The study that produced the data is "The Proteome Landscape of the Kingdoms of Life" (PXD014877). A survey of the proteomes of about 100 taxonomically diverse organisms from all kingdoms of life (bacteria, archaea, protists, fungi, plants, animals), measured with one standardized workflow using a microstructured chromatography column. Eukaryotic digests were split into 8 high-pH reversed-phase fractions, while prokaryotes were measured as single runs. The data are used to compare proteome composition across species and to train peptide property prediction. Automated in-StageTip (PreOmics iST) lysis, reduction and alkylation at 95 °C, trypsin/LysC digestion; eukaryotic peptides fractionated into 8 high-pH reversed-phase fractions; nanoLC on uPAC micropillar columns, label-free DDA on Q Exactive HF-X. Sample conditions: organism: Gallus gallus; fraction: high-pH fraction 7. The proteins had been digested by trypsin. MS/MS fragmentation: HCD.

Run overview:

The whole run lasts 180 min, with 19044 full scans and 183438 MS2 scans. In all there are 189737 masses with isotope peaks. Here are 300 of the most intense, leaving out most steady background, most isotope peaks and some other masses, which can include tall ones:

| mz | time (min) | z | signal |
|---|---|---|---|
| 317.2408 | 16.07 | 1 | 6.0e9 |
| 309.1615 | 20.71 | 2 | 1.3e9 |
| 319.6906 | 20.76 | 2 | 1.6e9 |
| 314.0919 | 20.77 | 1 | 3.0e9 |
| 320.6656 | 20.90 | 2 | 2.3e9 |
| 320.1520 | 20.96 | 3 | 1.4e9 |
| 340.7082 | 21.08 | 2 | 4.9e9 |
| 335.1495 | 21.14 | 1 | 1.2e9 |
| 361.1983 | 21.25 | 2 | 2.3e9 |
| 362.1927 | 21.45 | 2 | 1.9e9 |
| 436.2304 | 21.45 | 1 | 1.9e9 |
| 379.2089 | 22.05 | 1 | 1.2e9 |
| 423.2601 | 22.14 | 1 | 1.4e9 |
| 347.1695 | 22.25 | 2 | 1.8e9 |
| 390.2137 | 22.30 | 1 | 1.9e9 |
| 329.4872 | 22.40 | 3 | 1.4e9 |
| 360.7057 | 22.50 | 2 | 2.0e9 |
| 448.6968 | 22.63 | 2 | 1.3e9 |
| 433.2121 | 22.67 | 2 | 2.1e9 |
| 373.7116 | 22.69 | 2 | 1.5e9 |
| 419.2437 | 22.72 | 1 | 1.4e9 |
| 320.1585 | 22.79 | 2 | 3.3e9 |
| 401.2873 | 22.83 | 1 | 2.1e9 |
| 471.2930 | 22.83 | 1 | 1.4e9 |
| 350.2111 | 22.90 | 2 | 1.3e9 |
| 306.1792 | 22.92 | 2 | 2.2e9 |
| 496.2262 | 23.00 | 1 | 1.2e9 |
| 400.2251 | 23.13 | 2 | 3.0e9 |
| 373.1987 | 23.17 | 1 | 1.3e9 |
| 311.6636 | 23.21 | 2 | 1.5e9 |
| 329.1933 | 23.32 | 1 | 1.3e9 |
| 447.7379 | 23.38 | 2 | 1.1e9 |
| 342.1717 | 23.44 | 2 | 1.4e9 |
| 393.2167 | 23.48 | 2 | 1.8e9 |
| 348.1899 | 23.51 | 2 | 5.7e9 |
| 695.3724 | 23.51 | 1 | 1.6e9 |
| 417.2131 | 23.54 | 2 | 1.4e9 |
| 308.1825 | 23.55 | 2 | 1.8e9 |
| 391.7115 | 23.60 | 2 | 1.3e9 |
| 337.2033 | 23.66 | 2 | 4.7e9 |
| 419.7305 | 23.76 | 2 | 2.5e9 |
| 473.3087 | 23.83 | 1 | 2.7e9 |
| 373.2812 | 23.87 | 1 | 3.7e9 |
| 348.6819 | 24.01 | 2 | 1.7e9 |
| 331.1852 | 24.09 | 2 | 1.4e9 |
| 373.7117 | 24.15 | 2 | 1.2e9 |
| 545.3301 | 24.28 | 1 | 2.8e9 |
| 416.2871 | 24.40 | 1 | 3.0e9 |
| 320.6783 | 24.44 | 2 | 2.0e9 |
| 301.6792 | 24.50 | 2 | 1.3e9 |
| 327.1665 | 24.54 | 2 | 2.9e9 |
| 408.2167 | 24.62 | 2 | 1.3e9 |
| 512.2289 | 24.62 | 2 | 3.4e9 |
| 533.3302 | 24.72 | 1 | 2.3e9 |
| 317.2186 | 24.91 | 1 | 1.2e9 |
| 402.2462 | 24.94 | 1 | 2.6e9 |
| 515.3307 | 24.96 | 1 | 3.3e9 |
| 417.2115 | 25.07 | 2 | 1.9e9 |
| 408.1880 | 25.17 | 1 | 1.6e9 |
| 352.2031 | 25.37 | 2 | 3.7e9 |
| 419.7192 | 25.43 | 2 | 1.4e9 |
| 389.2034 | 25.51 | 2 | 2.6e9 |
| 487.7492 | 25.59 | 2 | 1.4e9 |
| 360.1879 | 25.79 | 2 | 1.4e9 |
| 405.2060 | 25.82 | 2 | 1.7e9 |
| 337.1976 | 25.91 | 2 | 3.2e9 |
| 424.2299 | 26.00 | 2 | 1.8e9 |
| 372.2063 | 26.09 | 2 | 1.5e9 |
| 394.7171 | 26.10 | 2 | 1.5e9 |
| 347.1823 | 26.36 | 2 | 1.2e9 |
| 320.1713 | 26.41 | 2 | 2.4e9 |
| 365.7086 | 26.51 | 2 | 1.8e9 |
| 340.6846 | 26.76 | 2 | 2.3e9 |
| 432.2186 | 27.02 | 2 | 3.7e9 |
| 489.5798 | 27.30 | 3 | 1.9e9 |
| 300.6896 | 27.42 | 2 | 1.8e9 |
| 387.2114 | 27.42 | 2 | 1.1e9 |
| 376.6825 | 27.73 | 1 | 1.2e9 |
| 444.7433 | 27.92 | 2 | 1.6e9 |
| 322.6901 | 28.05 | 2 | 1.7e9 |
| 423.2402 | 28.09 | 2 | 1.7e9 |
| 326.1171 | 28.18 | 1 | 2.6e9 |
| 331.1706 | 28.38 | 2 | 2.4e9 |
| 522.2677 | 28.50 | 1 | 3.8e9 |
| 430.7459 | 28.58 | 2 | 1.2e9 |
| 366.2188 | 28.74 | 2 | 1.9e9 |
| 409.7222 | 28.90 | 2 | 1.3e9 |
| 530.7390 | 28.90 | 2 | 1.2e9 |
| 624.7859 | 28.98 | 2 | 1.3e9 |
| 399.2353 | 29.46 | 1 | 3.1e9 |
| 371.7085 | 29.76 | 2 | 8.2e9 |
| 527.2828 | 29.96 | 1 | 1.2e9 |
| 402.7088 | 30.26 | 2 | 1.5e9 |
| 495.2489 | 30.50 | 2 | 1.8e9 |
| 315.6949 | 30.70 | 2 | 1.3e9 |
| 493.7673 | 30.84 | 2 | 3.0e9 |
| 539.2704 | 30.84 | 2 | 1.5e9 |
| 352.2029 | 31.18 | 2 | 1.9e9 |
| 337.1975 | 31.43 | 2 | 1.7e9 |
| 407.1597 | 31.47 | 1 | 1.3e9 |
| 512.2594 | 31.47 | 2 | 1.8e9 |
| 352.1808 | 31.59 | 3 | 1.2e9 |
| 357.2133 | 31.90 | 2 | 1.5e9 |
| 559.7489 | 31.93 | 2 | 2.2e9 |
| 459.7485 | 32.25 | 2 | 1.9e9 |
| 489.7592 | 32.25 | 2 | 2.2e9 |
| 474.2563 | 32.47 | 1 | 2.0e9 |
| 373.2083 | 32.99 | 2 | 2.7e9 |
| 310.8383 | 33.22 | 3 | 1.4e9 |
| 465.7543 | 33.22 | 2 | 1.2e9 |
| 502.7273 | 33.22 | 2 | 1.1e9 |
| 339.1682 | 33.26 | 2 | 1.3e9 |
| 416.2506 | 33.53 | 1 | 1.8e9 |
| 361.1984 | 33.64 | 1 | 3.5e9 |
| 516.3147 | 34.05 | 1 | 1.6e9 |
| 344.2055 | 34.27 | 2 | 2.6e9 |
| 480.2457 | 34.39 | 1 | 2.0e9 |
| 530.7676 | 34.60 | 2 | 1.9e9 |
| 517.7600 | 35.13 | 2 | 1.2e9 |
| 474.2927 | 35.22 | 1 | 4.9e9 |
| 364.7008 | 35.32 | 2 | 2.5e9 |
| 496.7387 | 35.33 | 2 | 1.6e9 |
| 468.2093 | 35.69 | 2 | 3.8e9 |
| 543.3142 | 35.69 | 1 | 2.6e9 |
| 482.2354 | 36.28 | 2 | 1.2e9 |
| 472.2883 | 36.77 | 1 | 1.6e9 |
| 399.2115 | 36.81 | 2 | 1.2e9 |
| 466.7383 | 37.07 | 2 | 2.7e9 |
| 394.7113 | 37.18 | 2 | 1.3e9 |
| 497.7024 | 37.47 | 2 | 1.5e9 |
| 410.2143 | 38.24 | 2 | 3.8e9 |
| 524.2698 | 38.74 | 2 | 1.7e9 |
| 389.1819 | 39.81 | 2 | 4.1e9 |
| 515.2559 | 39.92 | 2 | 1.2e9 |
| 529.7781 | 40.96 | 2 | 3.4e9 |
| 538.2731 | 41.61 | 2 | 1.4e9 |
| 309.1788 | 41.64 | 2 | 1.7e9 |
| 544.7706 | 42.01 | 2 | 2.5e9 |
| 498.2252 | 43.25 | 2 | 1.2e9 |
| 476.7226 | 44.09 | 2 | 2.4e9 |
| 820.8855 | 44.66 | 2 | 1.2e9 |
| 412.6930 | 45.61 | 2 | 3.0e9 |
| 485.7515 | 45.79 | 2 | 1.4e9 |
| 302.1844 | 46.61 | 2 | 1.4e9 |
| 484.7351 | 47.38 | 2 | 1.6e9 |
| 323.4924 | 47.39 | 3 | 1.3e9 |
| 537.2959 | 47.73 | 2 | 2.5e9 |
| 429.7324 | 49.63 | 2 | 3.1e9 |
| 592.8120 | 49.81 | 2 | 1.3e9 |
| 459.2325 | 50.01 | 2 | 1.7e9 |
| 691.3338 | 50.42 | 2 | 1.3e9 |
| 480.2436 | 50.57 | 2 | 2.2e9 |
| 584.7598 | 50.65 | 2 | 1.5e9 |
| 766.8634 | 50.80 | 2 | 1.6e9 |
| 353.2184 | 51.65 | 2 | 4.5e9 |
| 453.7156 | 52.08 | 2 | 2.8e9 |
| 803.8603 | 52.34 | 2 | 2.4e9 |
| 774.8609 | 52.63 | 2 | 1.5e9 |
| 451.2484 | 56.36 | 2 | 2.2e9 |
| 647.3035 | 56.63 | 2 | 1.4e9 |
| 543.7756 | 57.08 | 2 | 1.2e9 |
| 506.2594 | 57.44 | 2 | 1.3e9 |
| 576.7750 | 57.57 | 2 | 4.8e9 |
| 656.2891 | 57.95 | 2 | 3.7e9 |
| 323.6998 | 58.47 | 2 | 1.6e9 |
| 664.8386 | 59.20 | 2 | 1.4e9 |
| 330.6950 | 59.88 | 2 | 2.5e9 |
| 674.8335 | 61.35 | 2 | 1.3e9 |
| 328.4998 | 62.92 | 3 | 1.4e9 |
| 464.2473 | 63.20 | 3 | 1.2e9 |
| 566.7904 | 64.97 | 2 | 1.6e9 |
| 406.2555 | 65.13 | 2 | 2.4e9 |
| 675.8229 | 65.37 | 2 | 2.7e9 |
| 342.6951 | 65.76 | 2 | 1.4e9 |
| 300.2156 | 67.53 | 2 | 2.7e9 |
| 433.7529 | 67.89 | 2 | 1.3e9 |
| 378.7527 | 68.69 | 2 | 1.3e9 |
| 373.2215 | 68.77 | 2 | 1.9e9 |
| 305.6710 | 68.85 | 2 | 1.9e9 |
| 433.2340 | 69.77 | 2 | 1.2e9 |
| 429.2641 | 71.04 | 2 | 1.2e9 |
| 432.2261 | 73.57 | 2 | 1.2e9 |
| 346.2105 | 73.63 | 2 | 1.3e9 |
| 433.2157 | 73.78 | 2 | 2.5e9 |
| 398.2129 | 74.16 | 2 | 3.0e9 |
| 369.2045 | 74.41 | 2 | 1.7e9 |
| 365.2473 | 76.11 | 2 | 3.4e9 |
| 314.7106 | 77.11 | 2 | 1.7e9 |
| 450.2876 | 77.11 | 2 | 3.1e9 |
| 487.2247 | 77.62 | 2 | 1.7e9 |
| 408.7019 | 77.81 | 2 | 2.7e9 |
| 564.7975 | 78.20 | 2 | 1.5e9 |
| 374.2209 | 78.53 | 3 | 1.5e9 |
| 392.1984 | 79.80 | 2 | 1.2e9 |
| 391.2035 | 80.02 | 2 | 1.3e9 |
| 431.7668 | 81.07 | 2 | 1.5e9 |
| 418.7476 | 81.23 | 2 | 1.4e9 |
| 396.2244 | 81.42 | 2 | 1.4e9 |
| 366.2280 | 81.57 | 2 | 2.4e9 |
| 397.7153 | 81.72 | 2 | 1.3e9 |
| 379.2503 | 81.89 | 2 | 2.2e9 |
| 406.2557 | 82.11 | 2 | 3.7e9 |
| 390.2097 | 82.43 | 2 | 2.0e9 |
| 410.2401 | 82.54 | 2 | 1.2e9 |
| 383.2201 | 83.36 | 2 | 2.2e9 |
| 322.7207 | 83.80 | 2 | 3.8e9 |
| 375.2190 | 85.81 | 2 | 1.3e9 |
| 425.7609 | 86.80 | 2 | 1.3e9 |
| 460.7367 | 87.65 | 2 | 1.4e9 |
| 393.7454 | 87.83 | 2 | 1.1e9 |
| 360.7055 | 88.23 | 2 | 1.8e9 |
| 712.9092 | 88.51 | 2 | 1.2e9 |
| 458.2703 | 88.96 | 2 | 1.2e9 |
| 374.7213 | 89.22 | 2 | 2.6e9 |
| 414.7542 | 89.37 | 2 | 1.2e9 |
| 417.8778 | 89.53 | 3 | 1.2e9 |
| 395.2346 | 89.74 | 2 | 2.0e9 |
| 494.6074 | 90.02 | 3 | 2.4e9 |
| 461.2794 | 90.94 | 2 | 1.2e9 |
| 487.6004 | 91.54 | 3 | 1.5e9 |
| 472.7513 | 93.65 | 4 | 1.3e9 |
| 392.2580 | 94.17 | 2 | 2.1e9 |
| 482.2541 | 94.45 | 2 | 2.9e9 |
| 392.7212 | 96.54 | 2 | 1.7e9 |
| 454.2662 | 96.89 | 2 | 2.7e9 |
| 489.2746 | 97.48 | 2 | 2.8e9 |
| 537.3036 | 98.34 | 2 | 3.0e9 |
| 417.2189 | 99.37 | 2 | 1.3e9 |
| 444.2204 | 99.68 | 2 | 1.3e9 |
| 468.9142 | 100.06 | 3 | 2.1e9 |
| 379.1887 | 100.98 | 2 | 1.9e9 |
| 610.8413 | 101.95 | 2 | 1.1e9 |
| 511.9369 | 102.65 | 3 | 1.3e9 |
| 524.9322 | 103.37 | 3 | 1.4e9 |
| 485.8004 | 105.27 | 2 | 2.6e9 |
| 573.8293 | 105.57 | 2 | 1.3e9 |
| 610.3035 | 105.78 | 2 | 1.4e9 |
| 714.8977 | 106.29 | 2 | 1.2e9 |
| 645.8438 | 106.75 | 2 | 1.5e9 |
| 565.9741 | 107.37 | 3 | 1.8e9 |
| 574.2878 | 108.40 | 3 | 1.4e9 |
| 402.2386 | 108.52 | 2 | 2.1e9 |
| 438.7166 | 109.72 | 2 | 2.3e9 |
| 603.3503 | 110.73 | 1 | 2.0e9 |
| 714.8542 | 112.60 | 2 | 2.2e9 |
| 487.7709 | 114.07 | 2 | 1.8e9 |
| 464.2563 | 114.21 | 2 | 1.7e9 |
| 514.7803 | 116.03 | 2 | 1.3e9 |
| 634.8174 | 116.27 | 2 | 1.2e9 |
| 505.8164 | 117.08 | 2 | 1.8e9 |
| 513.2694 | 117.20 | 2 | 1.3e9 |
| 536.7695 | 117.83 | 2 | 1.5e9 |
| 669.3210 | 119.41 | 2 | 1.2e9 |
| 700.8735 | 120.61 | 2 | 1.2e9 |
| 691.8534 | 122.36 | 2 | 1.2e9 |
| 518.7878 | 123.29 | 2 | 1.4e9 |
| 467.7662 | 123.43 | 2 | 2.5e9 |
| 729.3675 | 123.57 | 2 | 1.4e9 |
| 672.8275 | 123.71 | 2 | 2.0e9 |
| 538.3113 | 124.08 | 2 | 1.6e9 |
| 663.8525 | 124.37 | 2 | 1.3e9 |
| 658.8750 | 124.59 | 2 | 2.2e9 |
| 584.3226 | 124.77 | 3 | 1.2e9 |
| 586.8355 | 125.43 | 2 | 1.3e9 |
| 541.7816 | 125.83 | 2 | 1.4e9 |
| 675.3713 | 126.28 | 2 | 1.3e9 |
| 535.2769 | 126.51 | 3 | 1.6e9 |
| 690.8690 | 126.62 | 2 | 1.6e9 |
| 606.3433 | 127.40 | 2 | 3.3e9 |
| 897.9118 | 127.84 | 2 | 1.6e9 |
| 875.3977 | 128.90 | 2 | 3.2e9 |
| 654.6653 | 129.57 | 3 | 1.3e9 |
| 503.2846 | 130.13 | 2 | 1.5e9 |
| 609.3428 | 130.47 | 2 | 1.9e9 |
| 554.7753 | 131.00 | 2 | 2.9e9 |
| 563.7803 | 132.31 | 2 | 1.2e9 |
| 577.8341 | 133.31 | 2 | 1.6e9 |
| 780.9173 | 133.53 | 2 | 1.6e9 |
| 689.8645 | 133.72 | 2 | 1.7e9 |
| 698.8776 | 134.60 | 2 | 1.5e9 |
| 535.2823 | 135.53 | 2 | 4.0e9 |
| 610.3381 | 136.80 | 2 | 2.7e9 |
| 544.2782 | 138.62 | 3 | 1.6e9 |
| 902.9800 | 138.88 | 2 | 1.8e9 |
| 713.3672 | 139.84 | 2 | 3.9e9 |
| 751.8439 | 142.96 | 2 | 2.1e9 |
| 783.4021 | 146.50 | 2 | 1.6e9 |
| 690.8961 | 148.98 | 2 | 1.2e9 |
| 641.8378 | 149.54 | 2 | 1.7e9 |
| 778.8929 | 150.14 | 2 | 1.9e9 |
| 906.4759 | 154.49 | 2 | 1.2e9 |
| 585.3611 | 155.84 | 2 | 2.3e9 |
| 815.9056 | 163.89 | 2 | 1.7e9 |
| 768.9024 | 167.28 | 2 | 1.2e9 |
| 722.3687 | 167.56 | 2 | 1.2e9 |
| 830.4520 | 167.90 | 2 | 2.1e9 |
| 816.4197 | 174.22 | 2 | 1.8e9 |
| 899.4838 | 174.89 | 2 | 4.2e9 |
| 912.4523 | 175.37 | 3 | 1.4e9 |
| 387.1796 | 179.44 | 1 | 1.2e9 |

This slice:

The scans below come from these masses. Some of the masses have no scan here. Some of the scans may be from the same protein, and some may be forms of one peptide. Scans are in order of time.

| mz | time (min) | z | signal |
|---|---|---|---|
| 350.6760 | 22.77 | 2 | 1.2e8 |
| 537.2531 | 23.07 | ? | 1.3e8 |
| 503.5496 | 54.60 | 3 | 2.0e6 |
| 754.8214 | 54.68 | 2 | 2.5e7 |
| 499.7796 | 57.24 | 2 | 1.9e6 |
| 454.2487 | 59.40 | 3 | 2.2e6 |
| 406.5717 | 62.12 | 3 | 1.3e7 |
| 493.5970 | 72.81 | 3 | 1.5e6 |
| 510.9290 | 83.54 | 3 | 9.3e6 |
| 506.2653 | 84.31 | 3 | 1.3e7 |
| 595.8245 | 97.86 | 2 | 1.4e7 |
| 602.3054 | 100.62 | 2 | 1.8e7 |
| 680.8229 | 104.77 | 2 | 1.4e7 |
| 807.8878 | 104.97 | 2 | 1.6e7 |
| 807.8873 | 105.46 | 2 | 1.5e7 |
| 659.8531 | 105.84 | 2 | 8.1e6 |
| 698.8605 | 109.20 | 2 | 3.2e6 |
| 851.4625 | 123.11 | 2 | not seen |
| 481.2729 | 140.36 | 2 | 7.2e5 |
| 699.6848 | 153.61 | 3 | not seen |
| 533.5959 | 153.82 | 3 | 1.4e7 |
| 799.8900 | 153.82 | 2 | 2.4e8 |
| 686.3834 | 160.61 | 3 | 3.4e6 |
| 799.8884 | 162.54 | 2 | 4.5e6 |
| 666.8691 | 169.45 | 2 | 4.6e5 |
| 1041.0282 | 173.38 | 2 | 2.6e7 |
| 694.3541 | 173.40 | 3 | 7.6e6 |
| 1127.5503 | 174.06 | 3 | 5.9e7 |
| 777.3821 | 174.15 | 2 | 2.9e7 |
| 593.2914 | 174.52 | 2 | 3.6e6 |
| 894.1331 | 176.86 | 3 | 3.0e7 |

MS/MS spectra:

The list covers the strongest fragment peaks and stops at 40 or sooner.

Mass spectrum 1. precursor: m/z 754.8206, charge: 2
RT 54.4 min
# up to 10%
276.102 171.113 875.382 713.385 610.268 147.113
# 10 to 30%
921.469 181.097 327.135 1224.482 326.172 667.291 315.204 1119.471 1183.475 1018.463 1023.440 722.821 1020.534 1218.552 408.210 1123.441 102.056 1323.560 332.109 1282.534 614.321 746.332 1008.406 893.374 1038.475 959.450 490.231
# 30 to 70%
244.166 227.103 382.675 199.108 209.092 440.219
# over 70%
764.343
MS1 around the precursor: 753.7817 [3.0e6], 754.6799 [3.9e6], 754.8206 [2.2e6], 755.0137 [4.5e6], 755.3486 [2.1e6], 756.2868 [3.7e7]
Matched peaks: imm(E) 102.056, a2 199.108, b2-H2O 209.092, b2 227.103, b3 326.172, parent-CH4SO++ 722.821, y8-CH4SO 959.450, y8 1023.440, y9-CH4SO 1119.471, y9 1183.475, y10-CH4SO 1218.552, y10 1282.534
Leading candidate: PEVC(+57.02)TDEDIQM(+15.99)R [likely]
Source protein: Trifunctional enzyme subunit alpha, mitochondrial (HADHA, A0A8V0YB61), if the peptide is right

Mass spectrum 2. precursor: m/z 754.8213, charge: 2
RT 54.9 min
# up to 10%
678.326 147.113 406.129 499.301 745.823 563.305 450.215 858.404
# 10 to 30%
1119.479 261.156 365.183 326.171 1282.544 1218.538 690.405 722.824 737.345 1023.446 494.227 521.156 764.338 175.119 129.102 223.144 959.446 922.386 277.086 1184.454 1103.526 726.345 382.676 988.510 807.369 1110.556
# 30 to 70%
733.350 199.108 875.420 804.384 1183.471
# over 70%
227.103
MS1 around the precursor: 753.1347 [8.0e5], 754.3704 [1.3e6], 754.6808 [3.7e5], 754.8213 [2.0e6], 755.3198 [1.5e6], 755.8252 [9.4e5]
Matched peaks: y1 175.119, a2 199.108, b2 227.103, b3 326.171, y3 450.215, y4-CH4SO 499.301, y4 563.305, y5 678.326, parent-CH4SO++ 722.824, parent-H2O++ 745.823, y6 807.369, y7-CH4SO 858.404, y7 922.386, y8-CH4SO 959.446, y8 1023.446, y9-CH4SO 1119.479, y9 1183.471, y10-CH4SO 1218.538, y10 1282.544
Leading candidate: PEVC(+57.02)TDEDIQM(+15.99)R [near certain]
Source protein: Trifunctional enzyme subunit alpha, mitochondrial (HADHA, A0A8V0YB61)

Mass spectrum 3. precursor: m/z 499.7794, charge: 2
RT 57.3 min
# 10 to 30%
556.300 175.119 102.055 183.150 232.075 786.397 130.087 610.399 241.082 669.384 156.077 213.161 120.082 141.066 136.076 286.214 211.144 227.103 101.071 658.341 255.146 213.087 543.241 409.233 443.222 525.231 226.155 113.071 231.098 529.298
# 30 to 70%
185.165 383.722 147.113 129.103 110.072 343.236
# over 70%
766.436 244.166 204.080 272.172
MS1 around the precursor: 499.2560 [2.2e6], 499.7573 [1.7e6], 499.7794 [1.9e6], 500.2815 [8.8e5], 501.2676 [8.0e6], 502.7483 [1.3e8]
Matched peaks: imm(Q) 101.071, imm(E) 102.055, y1-H2O 129.103, y1-NH3 130.087, y1 147.113, a2 185.165, b2 213.161, y2-H2O 226.155, y2 244.166, y5 529.298, y6 658.341, y7 786.397
Leading candidate: VLQEGIDPK [very likely]
Source protein: Trifunctional enzyme subunit alpha, mitochondrial (HADHA, A0A8V0YB61)

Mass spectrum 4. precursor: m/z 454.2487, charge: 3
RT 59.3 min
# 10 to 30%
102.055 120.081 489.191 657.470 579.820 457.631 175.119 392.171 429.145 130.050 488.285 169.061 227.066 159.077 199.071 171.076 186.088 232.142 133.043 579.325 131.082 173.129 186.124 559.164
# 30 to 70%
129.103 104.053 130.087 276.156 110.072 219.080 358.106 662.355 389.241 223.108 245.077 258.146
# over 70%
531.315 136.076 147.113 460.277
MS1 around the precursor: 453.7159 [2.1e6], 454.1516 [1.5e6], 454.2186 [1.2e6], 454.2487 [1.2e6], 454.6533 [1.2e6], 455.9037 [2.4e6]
Matched peaks: imm(F) 120.081, y1-H2O 129.103, y1-NH3 130.087, y1 147.113, b2-NH3 169.061, b2 186.088, y2-H2O 186.124, y8++ 460.277, y5 488.285, y10-NH3++ 579.820
Leading candidate: GQQQVFK(+57.02)GLNGK [toss-up]
Source protein: Trifunctional enzyme subunit alpha, mitochondrial (HADHA, A0A8V0YB61), if the peptide is right

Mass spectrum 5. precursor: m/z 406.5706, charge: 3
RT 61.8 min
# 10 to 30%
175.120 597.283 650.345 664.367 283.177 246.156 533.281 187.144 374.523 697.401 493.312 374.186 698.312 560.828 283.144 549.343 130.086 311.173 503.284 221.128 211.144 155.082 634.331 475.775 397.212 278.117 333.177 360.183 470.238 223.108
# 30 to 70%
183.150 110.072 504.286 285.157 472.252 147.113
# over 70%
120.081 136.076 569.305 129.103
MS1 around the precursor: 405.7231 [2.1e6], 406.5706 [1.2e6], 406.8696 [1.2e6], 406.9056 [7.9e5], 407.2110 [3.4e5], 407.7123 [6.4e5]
Matched peaks: y1 175.120, a2 183.150, b2 211.144, y2 246.156, y5++ 285.157, internal-GPGV 311.173, y4 472.252, y9++ 475.775, y10++ 504.286, y11++ 560.828, y5 569.305, y6 697.401
Leading candidate: PLGPGVKPPEAR [near certain]
Source protein: Trifunctional enzyme subunit alpha, mitochondrial (HADHA, A0A8V0YB61)

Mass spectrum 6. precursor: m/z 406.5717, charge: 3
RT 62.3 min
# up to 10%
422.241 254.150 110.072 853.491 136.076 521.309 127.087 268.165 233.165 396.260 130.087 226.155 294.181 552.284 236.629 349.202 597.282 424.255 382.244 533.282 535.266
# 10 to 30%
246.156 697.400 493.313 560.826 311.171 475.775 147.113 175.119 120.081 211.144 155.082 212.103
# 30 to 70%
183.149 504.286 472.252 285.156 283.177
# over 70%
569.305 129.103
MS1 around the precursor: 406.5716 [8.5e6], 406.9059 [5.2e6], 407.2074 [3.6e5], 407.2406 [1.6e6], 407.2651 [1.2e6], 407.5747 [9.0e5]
The same precursor as scan 5. Recurring here: that scan's y2, y4, y5, y5++, y6, y9++, y10++ and y11++.
Matched peaks: internal-GP-CO 127.087, internal-GP 155.082, y1 175.119, a2 183.149, b2 211.144, internal-GPG 212.103, internal-KP 226.155, y4++ 236.629, y2 246.156, internal-PGV 254.150, b3 268.165, y5++ 285.156, internal-GPGV 311.171, y6++ 349.202, internal-PGVK 382.244, b5 422.241, y4 472.252, y9++ 475.775, a6 493.313, y10++ 504.286, b6 521.309, y11++ 560.826, y5 569.305, y6 697.400, y8 853.491
Leading candidate: PLGPGVKPPEAR [near certain]
Source protein: Trifunctional enzyme subunit alpha, mitochondrial (HADHA, A0A8V0YB61)

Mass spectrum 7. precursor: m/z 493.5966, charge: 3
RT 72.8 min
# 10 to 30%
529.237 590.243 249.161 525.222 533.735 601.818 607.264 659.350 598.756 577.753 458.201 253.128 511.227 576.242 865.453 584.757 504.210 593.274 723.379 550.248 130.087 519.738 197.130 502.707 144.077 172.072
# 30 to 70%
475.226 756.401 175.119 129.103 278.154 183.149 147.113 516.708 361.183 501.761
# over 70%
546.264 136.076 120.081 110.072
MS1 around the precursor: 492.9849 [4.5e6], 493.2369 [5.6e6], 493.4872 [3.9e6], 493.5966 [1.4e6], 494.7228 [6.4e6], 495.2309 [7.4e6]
Matched peaks: imm(H) 110.072, imm(Y) 136.076, y1 175.119, a2 249.161, y7++ 501.761, y9++ 601.818, y6 865.453
Leading candidate: YLSLHDNK(+57.02)YIR [long shot]
Source protein: WD repeat-containing protein 82 (WDR82, Q5ZMV7), if the peptide is right

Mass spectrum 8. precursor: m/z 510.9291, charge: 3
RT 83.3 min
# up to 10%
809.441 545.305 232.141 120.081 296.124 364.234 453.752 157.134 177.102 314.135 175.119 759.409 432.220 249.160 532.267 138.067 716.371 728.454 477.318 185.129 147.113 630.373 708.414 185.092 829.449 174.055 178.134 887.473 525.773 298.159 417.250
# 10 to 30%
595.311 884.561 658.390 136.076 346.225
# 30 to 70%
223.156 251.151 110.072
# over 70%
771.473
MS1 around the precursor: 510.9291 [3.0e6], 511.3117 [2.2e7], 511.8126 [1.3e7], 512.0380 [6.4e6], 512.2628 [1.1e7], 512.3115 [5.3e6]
Matched peaks: imm(F) 120.081, imm(Y) 136.076, y1 175.119, a2 177.102, y8++ 525.773, y5 630.373, y6 759.409, y7 887.473
Leading candidate: GFYIYQEGVK(+57.02)NR [long shot]
Source protein: Trifunctional enzyme subunit alpha, mitochondrial (HADHA, A0A8V0YB61), if the peptide is right

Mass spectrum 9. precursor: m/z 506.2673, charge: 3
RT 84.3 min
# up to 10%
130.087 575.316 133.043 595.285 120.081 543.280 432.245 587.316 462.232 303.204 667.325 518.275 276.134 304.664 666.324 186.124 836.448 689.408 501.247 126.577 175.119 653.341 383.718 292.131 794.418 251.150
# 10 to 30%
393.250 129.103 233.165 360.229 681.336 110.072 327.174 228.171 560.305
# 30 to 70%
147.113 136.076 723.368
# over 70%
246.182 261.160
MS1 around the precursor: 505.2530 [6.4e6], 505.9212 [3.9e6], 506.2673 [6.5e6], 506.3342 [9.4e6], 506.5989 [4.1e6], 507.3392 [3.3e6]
Matched peaks: imm(F) 120.081, y1-H2O 129.103, y1-NH3 130.087, imm(Y) 136.076, y1 147.113, y2-H2O 228.171, y2 246.182, internal-YQ 292.131, y3 303.204, y4 432.245, b5-NH3 501.247, b5 518.275, b9++ 543.280, y5 560.305, a6 653.341, b6 681.336, y6 723.368, b7 794.418, y7 836.448
Leading candidate: AGK(+57.02)GFYIYQEGVK [long shot] or (+57.02)-AGKGFYIYQEGVK [long shot]
Source protein: Trifunctional enzyme subunit alpha, mitochondrial (HADHA, A0A8V0YB61), if the peptide is right

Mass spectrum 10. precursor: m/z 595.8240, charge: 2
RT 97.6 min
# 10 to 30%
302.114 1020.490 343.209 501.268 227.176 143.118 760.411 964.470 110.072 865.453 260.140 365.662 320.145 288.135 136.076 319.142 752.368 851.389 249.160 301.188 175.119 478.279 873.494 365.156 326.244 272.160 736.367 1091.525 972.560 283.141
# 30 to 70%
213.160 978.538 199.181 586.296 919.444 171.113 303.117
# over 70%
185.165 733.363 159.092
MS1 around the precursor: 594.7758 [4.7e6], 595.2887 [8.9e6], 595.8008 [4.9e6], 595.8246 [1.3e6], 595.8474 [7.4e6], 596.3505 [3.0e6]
Matched peaks: imm(Y) 136.076, a2 199.181, b2 227.176, y3 301.188, y7 736.367, y8 851.389, y9 964.470
Leading candidate: LLLDYANSPGK [likely]
Source protein: Trifunctional enzyme subunit alpha, mitochondrial (HADHA, A0A8V0YB61), if the peptide is right

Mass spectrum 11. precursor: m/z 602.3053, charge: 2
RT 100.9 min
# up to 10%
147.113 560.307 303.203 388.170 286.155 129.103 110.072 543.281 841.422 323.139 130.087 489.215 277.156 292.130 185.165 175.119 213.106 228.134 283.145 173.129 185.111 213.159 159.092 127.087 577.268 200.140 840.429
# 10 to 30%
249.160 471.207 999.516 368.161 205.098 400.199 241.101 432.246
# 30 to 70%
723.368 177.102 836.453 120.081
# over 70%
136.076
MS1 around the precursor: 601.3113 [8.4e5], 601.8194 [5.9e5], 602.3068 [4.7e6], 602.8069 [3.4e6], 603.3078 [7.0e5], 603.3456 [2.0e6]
Matched peaks: imm(F) 120.081, y1-H2O 129.103, y1-NH3 130.087, imm(Y) 136.076, y1 147.113, a2 177.102, b2 205.098, internal-YI-CO 249.160, internal-YI 277.156, internal-YQ 292.130, y3 303.203, b3 368.161, y4 432.246, y5-NH3 543.281, y5 560.307, y6 723.368, y7 836.453, y8 999.516
Leading candidate: GFYIYQEGVK [near certain]
Source protein: Trifunctional enzyme subunit alpha, mitochondrial (HADHA, A0A8V0YB61)

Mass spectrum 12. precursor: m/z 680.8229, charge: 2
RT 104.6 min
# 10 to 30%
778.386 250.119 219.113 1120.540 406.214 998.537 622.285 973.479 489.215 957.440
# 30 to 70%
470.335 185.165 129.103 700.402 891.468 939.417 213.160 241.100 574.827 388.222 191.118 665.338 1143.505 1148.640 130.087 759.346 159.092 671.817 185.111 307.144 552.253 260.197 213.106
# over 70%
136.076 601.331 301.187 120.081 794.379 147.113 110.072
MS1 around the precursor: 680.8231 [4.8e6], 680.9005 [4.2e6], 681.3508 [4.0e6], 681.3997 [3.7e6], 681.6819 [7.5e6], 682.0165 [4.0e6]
Matched peaks: nothing assigned
Leading candidate: no reliable match

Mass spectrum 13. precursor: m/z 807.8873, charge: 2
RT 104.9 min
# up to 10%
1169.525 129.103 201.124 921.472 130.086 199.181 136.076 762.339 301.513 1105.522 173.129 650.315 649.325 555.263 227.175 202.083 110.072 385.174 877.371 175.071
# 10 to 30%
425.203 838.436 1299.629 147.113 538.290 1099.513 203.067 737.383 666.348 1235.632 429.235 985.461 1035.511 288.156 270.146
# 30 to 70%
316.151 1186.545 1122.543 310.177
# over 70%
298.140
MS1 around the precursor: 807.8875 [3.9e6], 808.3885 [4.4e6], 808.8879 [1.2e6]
Matched peaks: y1-H2O 129.103, y1-NH3 130.086, imm(Y) 136.076, y1 147.113, internal-SI-CO 173.129, a2 175.071, internal-IL-CO 199.181, internal-SI 201.124, internal-SN 202.083, b2 203.067, internal-IL 227.175, a3 288.156, b3-H2O 298.140, y2 310.177, b3 316.151, y3 425.203, b4 429.235, y4 538.290, y5-NH3 649.325, y11++ 650.315, y5 666.348, y6 737.383, y7 838.436, y8-CH4SO 921.472, y8 985.461, y9-CH4SO 1035.511, y9 1099.513, y10-CH4SO 1122.543, y10-NH3 1169.525, y10 1186.545, y11-CH4SO 1235.632, y11 1299.629
Leading candidate: DSILSNM(+15.99)TAQLDYK [near certain]
Source protein: Trifunctional enzyme subunit alpha, mitochondrial (HADHA, A0A8V0YB61)

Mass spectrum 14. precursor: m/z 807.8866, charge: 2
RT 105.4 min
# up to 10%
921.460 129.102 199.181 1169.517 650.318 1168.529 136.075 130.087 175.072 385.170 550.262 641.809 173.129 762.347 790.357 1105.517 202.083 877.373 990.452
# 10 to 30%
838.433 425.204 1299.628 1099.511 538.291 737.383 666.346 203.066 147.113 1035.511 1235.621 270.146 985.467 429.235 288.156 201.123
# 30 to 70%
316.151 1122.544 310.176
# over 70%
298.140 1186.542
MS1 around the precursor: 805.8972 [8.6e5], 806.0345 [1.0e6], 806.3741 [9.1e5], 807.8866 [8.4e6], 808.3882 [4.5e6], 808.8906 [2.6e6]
Same precursor as scan 13. The peaks in common include that scan's y5, y6, y7, y8, y9, y10, y11 and y11++.
Matched peaks: y1-H2O 129.102, y1-NH3 130.087, imm(Y) 136.075, y1 147.113, internal-SI-CO 173.129, a2 175.072, internal-SI 201.123, internal-SN 202.083, b2 203.066, a3 288.156, b3-H2O 298.140, y2 310.176, b3 316.151, y3 425.204, b4 429.235, y4 538.291, y9++ 550.262, y11-NH3++ 641.809, y11++ 650.318, y5 666.346, y6 737.383, y7 838.433, y8 985.467, y9-CH4SO 1035.511, y9 1099.511, y10-CH4SO 1122.544, y10-H2O 1168.529, y10-NH3 1169.517, y10 1186.542, y11-CH4SO 1235.621, y11 1299.628
Leading candidate: DSILSNM(+15.99)TAQLDYK [near certain]
Source protein: Trifunctional enzyme subunit alpha, mitochondrial (HADHA, A0A8V0YB61)

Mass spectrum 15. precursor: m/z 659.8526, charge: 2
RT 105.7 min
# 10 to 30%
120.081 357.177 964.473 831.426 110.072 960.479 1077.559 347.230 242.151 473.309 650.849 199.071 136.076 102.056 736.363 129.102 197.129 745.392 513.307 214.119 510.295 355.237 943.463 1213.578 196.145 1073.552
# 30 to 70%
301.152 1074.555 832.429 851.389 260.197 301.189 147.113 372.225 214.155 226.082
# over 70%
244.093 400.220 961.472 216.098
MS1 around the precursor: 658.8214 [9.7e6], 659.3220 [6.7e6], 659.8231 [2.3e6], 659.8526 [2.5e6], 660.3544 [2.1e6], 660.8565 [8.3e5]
Matched peaks: y1-H2O 129.102, imm(Y) 136.076, y1 147.113, a2 214.155, b2 242.151, y3 301.189, b3 355.237, parent-H2O++ 650.849, y7 736.363, y8 851.389, y9 964.473, y10 1077.559
Leading candidate: QLLLDYANSPGK [near certain]
Source protein: Trifunctional enzyme subunit alpha, mitochondrial (HADHA, A0A8V0YB61)

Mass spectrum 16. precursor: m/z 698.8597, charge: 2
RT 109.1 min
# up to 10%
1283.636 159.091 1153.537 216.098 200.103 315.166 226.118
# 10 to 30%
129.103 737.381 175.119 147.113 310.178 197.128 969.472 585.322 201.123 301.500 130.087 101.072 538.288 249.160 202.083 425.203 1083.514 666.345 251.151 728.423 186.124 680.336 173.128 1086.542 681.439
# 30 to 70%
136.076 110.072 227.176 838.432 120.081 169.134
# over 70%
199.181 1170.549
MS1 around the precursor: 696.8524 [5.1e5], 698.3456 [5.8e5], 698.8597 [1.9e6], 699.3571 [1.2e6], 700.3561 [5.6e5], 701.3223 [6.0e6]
Compared with scan 14, this peptide measures about 218.05 Da lighter. Shared peaks include that scan's y1, y2, y3, y4, y5, y6 and y7.
Matched peaks: imm(Q) 101.072, y1-H2O 129.103, y1-NH3 130.087, imm(Y) 136.076, y1 147.113, internal-LS-CO 173.128, a2 199.181, internal-AQ 200.103, internal-LS 201.123, internal-SN 202.083, b2 227.176, y2 310.178, internal-LSN 315.166, y3 425.203, y4 538.288, y5 666.345, y6 737.381, y7 838.432, y8 969.472, y9 1083.514, y10 1170.549, y11 1283.636
Leading candidate: ILSNMTAQLDYK [near certain]
Source protein: Trifunctional enzyme subunit alpha, mitochondrial (HADHA, A0A8V0YB61)

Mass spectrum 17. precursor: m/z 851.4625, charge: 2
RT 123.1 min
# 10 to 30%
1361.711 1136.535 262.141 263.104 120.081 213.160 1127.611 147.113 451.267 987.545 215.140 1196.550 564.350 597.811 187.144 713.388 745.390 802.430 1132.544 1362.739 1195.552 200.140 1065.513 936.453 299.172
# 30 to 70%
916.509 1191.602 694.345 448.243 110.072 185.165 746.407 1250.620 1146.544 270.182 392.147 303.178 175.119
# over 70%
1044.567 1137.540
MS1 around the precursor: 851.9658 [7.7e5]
Matched peaks: y1 147.113, a2 185.165, b2 213.160, y2 262.141, b3 270.182, internal-AQV 299.172, y4 448.243, y16-CH4SO++ 713.388, y16++ 745.390, y7 746.407, y9 916.509, y10 987.545, y11 1044.567, y12-CH4SO 1127.611, y12 1191.602, y14 1361.711
Leading candidate: VLGAGLM(+15.99)GAGIAQVSVDK [near certain]
Source protein: Trifunctional enzyme subunit alpha, mitochondrial (HADHA, A0A8V0YB61)

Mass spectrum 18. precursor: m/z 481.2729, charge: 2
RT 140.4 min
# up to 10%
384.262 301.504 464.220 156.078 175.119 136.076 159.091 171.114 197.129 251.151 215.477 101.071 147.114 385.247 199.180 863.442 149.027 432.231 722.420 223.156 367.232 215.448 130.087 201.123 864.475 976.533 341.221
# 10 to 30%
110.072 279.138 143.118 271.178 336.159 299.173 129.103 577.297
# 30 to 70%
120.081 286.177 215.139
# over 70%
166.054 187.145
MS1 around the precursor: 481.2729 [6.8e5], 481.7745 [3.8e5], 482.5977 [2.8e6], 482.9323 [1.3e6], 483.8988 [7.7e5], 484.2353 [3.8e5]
Matched peaks: internal-AV-CO 143.118, y1 166.054, internal-AV 171.114, a2 187.145, b2-H2O 197.129, b2 215.139, y2 279.138, b3 286.177, internal-LGAG 299.173, y3 336.159, internal-AVLG 341.221, b4-H2O 367.232, b4 385.247, y5 464.220, y6 577.297
Leading candidate: TLAVLGAGLM(+15.99) [near certain]
Source protein: Trifunctional enzyme subunit alpha, mitochondrial (HADHA, A0A8V0YB61)

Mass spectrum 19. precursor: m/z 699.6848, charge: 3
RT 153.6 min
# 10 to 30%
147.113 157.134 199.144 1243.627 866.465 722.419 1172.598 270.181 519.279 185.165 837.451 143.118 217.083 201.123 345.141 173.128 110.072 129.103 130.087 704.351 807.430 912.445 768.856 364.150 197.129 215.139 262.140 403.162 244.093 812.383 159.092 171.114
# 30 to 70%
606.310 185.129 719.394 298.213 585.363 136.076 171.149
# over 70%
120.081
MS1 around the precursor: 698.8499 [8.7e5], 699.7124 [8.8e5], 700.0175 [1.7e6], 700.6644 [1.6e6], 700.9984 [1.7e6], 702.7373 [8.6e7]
Matched peaks: imm(F) 120.081, y1-H2O 129.103, y1-NH3 130.087, internal-VA-CO 143.118, y1 147.113, internal-AL-CO 157.134, internal-VA 171.114, a2 171.149, internal-LS-CO 173.128, internal-AL 185.129, internal-PV 197.129, b2 199.144, internal-LS 201.123, internal-DT 217.083, y2 262.140, b3 270.181, internal-DTF 364.150, y5 519.279, y6 606.310, y7 719.394, y8 866.465
Leading candidate: VVALSM(+15.99)SPVDDTFISGSLDK [very likely]
Source protein: WD repeat-containing protein 82 (WDR82, Q5ZMV7)

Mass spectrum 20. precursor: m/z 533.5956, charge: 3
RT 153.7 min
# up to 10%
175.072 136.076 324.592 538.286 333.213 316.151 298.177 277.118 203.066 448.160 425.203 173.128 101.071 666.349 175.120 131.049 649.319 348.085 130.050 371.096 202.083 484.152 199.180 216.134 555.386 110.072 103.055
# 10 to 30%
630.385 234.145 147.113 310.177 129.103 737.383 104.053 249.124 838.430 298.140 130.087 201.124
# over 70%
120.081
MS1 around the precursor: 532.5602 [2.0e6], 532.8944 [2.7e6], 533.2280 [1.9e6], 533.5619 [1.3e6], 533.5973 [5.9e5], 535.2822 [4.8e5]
Against scan 14, the neutral mass is about 15.99 Da lighter. Shared peaks include scan 14's b3, y1, y2, y3, y4, y5, y6 and y7.
Matched peaks: imm(Q) 101.071, imm(M) 104.053, y1-H2O 129.103, y1-NH3 130.087, imm(Y) 136.076, y1 147.113, a2 175.072, b2 203.066, b3-H2O 298.140, y2 310.177, b3 316.151, y3 425.203, y4 538.286, y5-NH3 649.319, y5 666.349, y6 737.383, y7 838.430
Leading candidate: DSILSNMTAQLDYK [near certain]
Source protein: Trifunctional enzyme subunit alpha, mitochondrial (HADHA, A0A8V0YB61)

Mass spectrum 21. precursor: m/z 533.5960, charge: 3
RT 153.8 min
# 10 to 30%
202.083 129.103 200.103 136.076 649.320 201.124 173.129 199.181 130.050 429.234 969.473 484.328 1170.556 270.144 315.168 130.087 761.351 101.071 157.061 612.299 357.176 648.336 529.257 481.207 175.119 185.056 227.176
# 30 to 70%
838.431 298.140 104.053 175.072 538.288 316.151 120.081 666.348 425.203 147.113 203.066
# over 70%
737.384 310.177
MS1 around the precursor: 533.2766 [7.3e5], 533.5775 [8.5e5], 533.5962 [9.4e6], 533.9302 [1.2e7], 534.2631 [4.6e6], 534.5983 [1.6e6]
The same precursor as scan 20 and at about the same time. Shared peaks include scan 20's b3, y1, y2, y3, y4, y5, y6 and y7.
Matched peaks: imm(Q) 101.071, imm(M) 104.053, y1-H2O 129.103, y1-NH3 130.087, imm(Y) 136.076, y1 147.113, internal-SI-CO 173.129, a2 175.072, b2-H2O 185.056, internal-IL-CO 199.181, internal-AQ 200.103, internal-SI 201.124, internal-SN 202.083, b2 203.066, internal-IL 227.176, b3-H2O 298.140, y2 310.177, internal-LSN 315.168, b3 316.151, internal-QLD 357.176, y3 425.203, b4 429.234, y4 538.288, b6-H2O 612.299, y5-H2O 648.336, y5-NH3 649.320, y5 666.348, y6 737.384, b7 761.351, y7 838.431, y8 969.473, y10 1170.556
Leading candidate: DSILSNMTAQLDYK [near certain]
Source protein: Trifunctional enzyme subunit alpha, mitochondrial (HADHA, A0A8V0YB61)

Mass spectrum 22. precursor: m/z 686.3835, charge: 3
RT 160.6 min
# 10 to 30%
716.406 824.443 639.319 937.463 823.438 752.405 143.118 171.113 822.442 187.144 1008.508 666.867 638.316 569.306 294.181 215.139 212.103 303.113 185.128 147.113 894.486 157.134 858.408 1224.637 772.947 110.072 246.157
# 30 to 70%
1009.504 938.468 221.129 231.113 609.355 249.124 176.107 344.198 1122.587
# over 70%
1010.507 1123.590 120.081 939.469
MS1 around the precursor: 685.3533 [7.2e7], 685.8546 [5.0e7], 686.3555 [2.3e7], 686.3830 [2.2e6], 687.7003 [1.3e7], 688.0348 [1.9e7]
Matched peaks: a2 143.118, b2 171.113, y2 246.157, y5 569.306, y12++ 609.355, y13++ 666.867, y14++ 716.406, y15++ 772.947, b8-H2O 822.442, y17++ 894.486
Leading candidate: GLVDQLVDPLGPGVKPPEAR [very likely]
Source protein: Trifunctional enzyme subunit alpha, mitochondrial (HADHA, A0A8V0YB61)

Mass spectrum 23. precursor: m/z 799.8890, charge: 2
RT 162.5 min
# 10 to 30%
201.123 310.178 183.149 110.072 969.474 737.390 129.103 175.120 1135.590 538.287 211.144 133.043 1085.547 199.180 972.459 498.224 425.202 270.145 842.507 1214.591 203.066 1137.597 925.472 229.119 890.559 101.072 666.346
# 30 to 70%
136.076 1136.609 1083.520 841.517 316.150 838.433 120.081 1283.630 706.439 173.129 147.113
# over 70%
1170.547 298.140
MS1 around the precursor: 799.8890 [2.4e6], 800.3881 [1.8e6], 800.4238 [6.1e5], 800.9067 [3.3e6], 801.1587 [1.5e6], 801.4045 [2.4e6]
Same neutral mass as scan 20, at another charge, but 9 min later. Shared peaks include that scan's b3, y1, y2, y3, y4, y5, y6 and y7.
Matched peaks: imm(Q) 101.072, y1-H2O 129.103, imm(Y) 136.076, y1 147.113, internal-SI-CO 173.129, internal-SI 201.123, b2 203.066, internal-LD 229.119, b3-H2O 298.140, y2 310.178, b3 316.150, y3 425.202, y4 538.287, y5 666.346, y6 737.390, y7 838.433, y8 969.474, y9 1083.520, y10 1170.547, y11 1283.630
Leading candidate: DSILSNMTAQLDYK [near certain]
Source protein: Trifunctional enzyme subunit alpha, mitochondrial (HADHA, A0A8V0YB61)

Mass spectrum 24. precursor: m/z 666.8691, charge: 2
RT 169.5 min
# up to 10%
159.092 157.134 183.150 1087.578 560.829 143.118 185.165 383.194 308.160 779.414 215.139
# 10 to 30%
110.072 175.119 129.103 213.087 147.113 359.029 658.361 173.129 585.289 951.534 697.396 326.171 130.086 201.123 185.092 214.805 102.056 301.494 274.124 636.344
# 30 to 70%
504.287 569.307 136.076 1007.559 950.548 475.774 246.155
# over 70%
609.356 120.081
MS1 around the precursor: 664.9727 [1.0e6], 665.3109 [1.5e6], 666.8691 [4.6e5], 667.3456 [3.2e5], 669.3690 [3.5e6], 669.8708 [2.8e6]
Relative to scan 6, this peptide measures about 115.03 Da heavier. Recurring here: that scan's y1, y2, y5, y6, y9++, y10++ and y11++. Moved by the same mass: that scan's b2 to 326.171 (b3 here), b3 to 383.194 (b4 here), b6 to 636.344 (b7 here).
Matched peaks: imm(E) 102.056, y1 175.119, a2 185.092, b2 213.087, y2 246.155, b3-H2O 308.160, b3 326.171, b4 383.194, y9++ 475.774, y10++ 504.287, y11++ 560.829, y5 569.307, y12++ 609.356, b7 636.344, parent-NH3++ 658.361, y6 697.396, y9 950.548, y10 1007.559, b11 1087.578
Leading candidate: DPLGPGVKPPEAR [near certain]
Source protein: Trifunctional enzyme subunit alpha, mitochondrial (HADHA, A0A8V0YB61)

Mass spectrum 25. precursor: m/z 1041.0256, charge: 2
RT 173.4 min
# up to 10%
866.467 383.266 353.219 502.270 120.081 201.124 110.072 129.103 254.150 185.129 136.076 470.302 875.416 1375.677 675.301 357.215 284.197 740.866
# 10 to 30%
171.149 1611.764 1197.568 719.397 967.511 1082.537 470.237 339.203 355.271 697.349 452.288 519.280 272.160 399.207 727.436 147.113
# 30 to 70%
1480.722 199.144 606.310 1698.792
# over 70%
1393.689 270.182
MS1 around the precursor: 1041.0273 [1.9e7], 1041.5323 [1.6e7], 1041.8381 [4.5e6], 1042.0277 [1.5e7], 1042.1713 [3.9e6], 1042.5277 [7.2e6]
Relative to scan 19, the neutral mass is about 16.00 Da lighter. Recurring here: scan 19's b2, b3, y1, y5, y6, y7 and y8.
Matched peaks: imm(F) 120.081, y1-H2O 129.103, y1 147.113, a2 171.149, internal-AL 185.129, b2 199.144, internal-LS 201.124, internal-ALS-H2O 254.150, b3 270.182, internal-ALS 272.160, internal-VAL 284.197, a4 355.271, y3-H2O 357.215, b4 383.266, b5-H2O 452.288, b5 470.302, y5 519.280, y6 606.310, internal-PVDDTF 675.301, y13++ 697.349, y7 719.397, y14++ 740.866, y8 866.467, y9 967.511, y10 1082.537, y11 1197.568, y13-H2O 1375.677, y13 1393.689, y14 1480.722, y15 1611.764, y16 1698.792
Leading candidate: VVALSMSPVDDTFISGSLDK [near certain]
Source protein: WD repeat-containing protein 82 (WDR82, Q5ZMV7)

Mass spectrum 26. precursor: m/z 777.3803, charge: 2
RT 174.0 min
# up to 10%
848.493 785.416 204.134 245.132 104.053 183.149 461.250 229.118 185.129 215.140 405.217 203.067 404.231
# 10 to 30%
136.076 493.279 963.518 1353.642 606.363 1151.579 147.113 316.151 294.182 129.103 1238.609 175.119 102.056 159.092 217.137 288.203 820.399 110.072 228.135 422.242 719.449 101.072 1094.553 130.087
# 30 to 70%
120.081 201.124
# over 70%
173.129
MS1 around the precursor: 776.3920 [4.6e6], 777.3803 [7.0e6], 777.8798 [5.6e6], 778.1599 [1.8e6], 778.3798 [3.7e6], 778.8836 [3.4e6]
Matched peaks: imm(Q) 101.072, imm(E) 102.056, imm(M) 104.053, imm(F) 120.081, y1-H2O 129.103, y1-NH3 130.087, y1 147.113, a2 173.129, internal-LA 185.129, b2 201.124, internal-N(+0.98)S 203.067, internal-LN(+0.98) 229.118, y2 294.182, b3 316.151, y3-H2O 404.231, y3-NH3 405.217, y3 422.242, y4 493.279, y5 606.363, y6 719.449, y7 848.493, y8 963.518, y9 1094.553, y10 1151.579, y11 1238.609, y12 1353.642
Leading candidate: SLN(+0.98)SGMDEILAQFK [very likely]
Source protein: Trifunctional enzyme subunit alpha, mitochondrial (HADHA, A0A8V0YB61)

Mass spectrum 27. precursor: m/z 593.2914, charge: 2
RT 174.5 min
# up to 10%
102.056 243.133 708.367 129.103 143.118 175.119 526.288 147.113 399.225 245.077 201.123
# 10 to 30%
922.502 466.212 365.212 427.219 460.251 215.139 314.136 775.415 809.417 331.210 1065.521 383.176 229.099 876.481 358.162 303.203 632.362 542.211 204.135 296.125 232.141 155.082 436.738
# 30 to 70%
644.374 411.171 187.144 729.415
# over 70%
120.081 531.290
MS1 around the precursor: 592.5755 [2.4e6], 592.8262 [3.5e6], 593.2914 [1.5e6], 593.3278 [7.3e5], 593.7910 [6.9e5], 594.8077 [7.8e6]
Matched peaks: imm(E) 102.056, y1 175.119, a2 229.099, y2 232.141, y3 331.210, a4 383.176, b4 411.171, y8++ 436.738, y4 460.251, y5 531.290, b5 542.211, y6 644.374, y7 775.415
Leading candidate: C(+39.99)LGPMLAEVGR [likely]
Source protein: Trifunctional enzyme subunit alpha, mitochondrial (HADHA, A0A8V0YB61), if the peptide is right

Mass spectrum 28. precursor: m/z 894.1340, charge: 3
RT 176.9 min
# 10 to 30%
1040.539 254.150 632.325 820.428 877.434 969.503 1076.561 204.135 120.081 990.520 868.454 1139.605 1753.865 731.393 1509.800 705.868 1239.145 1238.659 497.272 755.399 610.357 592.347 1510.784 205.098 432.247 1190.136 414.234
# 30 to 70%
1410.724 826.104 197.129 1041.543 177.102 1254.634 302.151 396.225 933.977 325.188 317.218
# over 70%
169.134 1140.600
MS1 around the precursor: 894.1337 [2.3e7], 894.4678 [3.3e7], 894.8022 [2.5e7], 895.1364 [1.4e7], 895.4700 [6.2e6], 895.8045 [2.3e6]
Matched peaks: imm(F) 120.081, internal-PV-CO 169.134, a2 177.102, internal-PV 197.129, y2 204.135, b2 205.098, internal-PVG 254.150, b3 302.151, y3 317.218, internal-PVGA 325.188, internal-PVGAA 396.225, y4-H2O 414.234, y4 432.247, internal-PVGAAT 497.272, y6 632.325, y14++ 705.868, y7 731.393, y15++ 755.399, y25+++ 826.104, y8 868.454, y17++ 877.434, y18++ 933.977, y9 969.503, y19++ 990.520, y10 1040.539, y21++ 1076.561, y11 1139.605, y23++ 1140.600, y24++ 1190.136, y25++ 1238.659, b25++ 1239.145, y12 1254.634, y14 1410.724, y15 1509.800, y17 1753.865
Leading candidate: GFPVGAATLIDEVGVDVATHVAEDLGK [near certain]
Source protein: Trifunctional enzyme subunit alpha, mitochondrial (HADHA, A0A8V0YB61)

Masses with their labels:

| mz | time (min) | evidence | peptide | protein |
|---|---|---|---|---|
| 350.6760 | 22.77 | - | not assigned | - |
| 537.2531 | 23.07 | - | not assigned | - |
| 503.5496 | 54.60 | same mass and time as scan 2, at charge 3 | PEVC(+57.02)TDEDIQM(+15.99)R | HADHA |
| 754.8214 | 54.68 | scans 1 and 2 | PEVC(+57.02)TDEDIQM(+15.99)R | HADHA |
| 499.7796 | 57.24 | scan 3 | VLQEGIDPK | HADHA |
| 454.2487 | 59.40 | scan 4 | GQQQVFK(+57.02)GLNGK (only a guess) | HADHA, if the peptide is right |
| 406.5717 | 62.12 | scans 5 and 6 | PLGPGVKPPEAR | HADHA |
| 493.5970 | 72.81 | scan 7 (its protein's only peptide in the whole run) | YLSLHDNK(+57.02)YIR (only a guess) | WDR82, if the peptide is right (rests on one peptide) |
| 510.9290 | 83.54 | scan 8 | GFYIYQEGVK(+57.02)NR (only a guess) | HADHA, if the peptide is right |
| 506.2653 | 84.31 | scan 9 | AGK(+57.02)GFYIYQEGVK (only a guess) | HADHA, if the peptide is right |
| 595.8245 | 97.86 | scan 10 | LLLDYANSPGK (uncertain) | HADHA, if the peptide is right |
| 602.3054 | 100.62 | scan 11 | GFYIYQEGVK | HADHA |
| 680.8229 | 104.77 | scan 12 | not assigned | - |
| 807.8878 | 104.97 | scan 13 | DSILSNM(+15.99)TAQLDYK | HADHA |
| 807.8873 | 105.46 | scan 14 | DSILSNM(+15.99)TAQLDYK | HADHA |
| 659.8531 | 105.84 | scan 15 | QLLLDYANSPGK | HADHA |
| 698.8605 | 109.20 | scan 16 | ILSNMTAQLDYK | HADHA |
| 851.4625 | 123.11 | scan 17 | VLGAGLM(+15.99)GAGIAQVSVDK | HADHA |
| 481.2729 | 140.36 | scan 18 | TLAVLGAGLM(+15.99) | HADHA |
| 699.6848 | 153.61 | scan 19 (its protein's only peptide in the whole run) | VVALSM(+15.99)SPVDDTFISGSLDK | WDR82 (rests on one peptide) |
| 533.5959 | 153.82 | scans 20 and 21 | DSILSNMTAQLDYK | HADHA |
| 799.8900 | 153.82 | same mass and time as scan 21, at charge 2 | DSILSNMTAQLDYK | HADHA |
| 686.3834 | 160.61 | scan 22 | GLVDQLVDPLGPGVKPPEAR | HADHA |
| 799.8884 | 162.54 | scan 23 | DSILSNMTAQLDYK | HADHA |
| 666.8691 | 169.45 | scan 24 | DPLGPGVKPPEAR | HADHA |
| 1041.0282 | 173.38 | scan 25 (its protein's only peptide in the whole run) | VVALSMSPVDDTFISGSLDK | WDR82 (rests on one peptide) |
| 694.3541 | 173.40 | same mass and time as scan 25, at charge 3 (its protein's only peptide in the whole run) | VVALSMSPVDDTFISGSLDK | WDR82 (rests on one peptide) |
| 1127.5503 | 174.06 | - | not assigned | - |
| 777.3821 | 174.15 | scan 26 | SLN(+0.98)SGMDEILAQFK | HADHA |
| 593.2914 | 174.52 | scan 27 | C(+39.99)LGPMLAEVGR (uncertain) | HADHA, if the peptide is right |
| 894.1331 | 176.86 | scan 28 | GFPVGAATLIDEVGVDVATHVAEDLGK | HADHA |

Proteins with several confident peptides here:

- Scans 2, 3, 5, 6, 11, 13, 14, 15, 16, 17, 18, 20, 21, 22, 23, 24, 26 and 28: 13 peptides of Trifunctional enzyme subunit alpha, mitochondrial (HADHA, A0A8V0YB61). These scans cover residues 249-268, 396-416, 456-469, 594-602, 612-638, 668-677, 680-693, 698-709 and 781-792 of its 796 residues. Scans 1, 4, 8, 9, 10 and 27 may belong here too.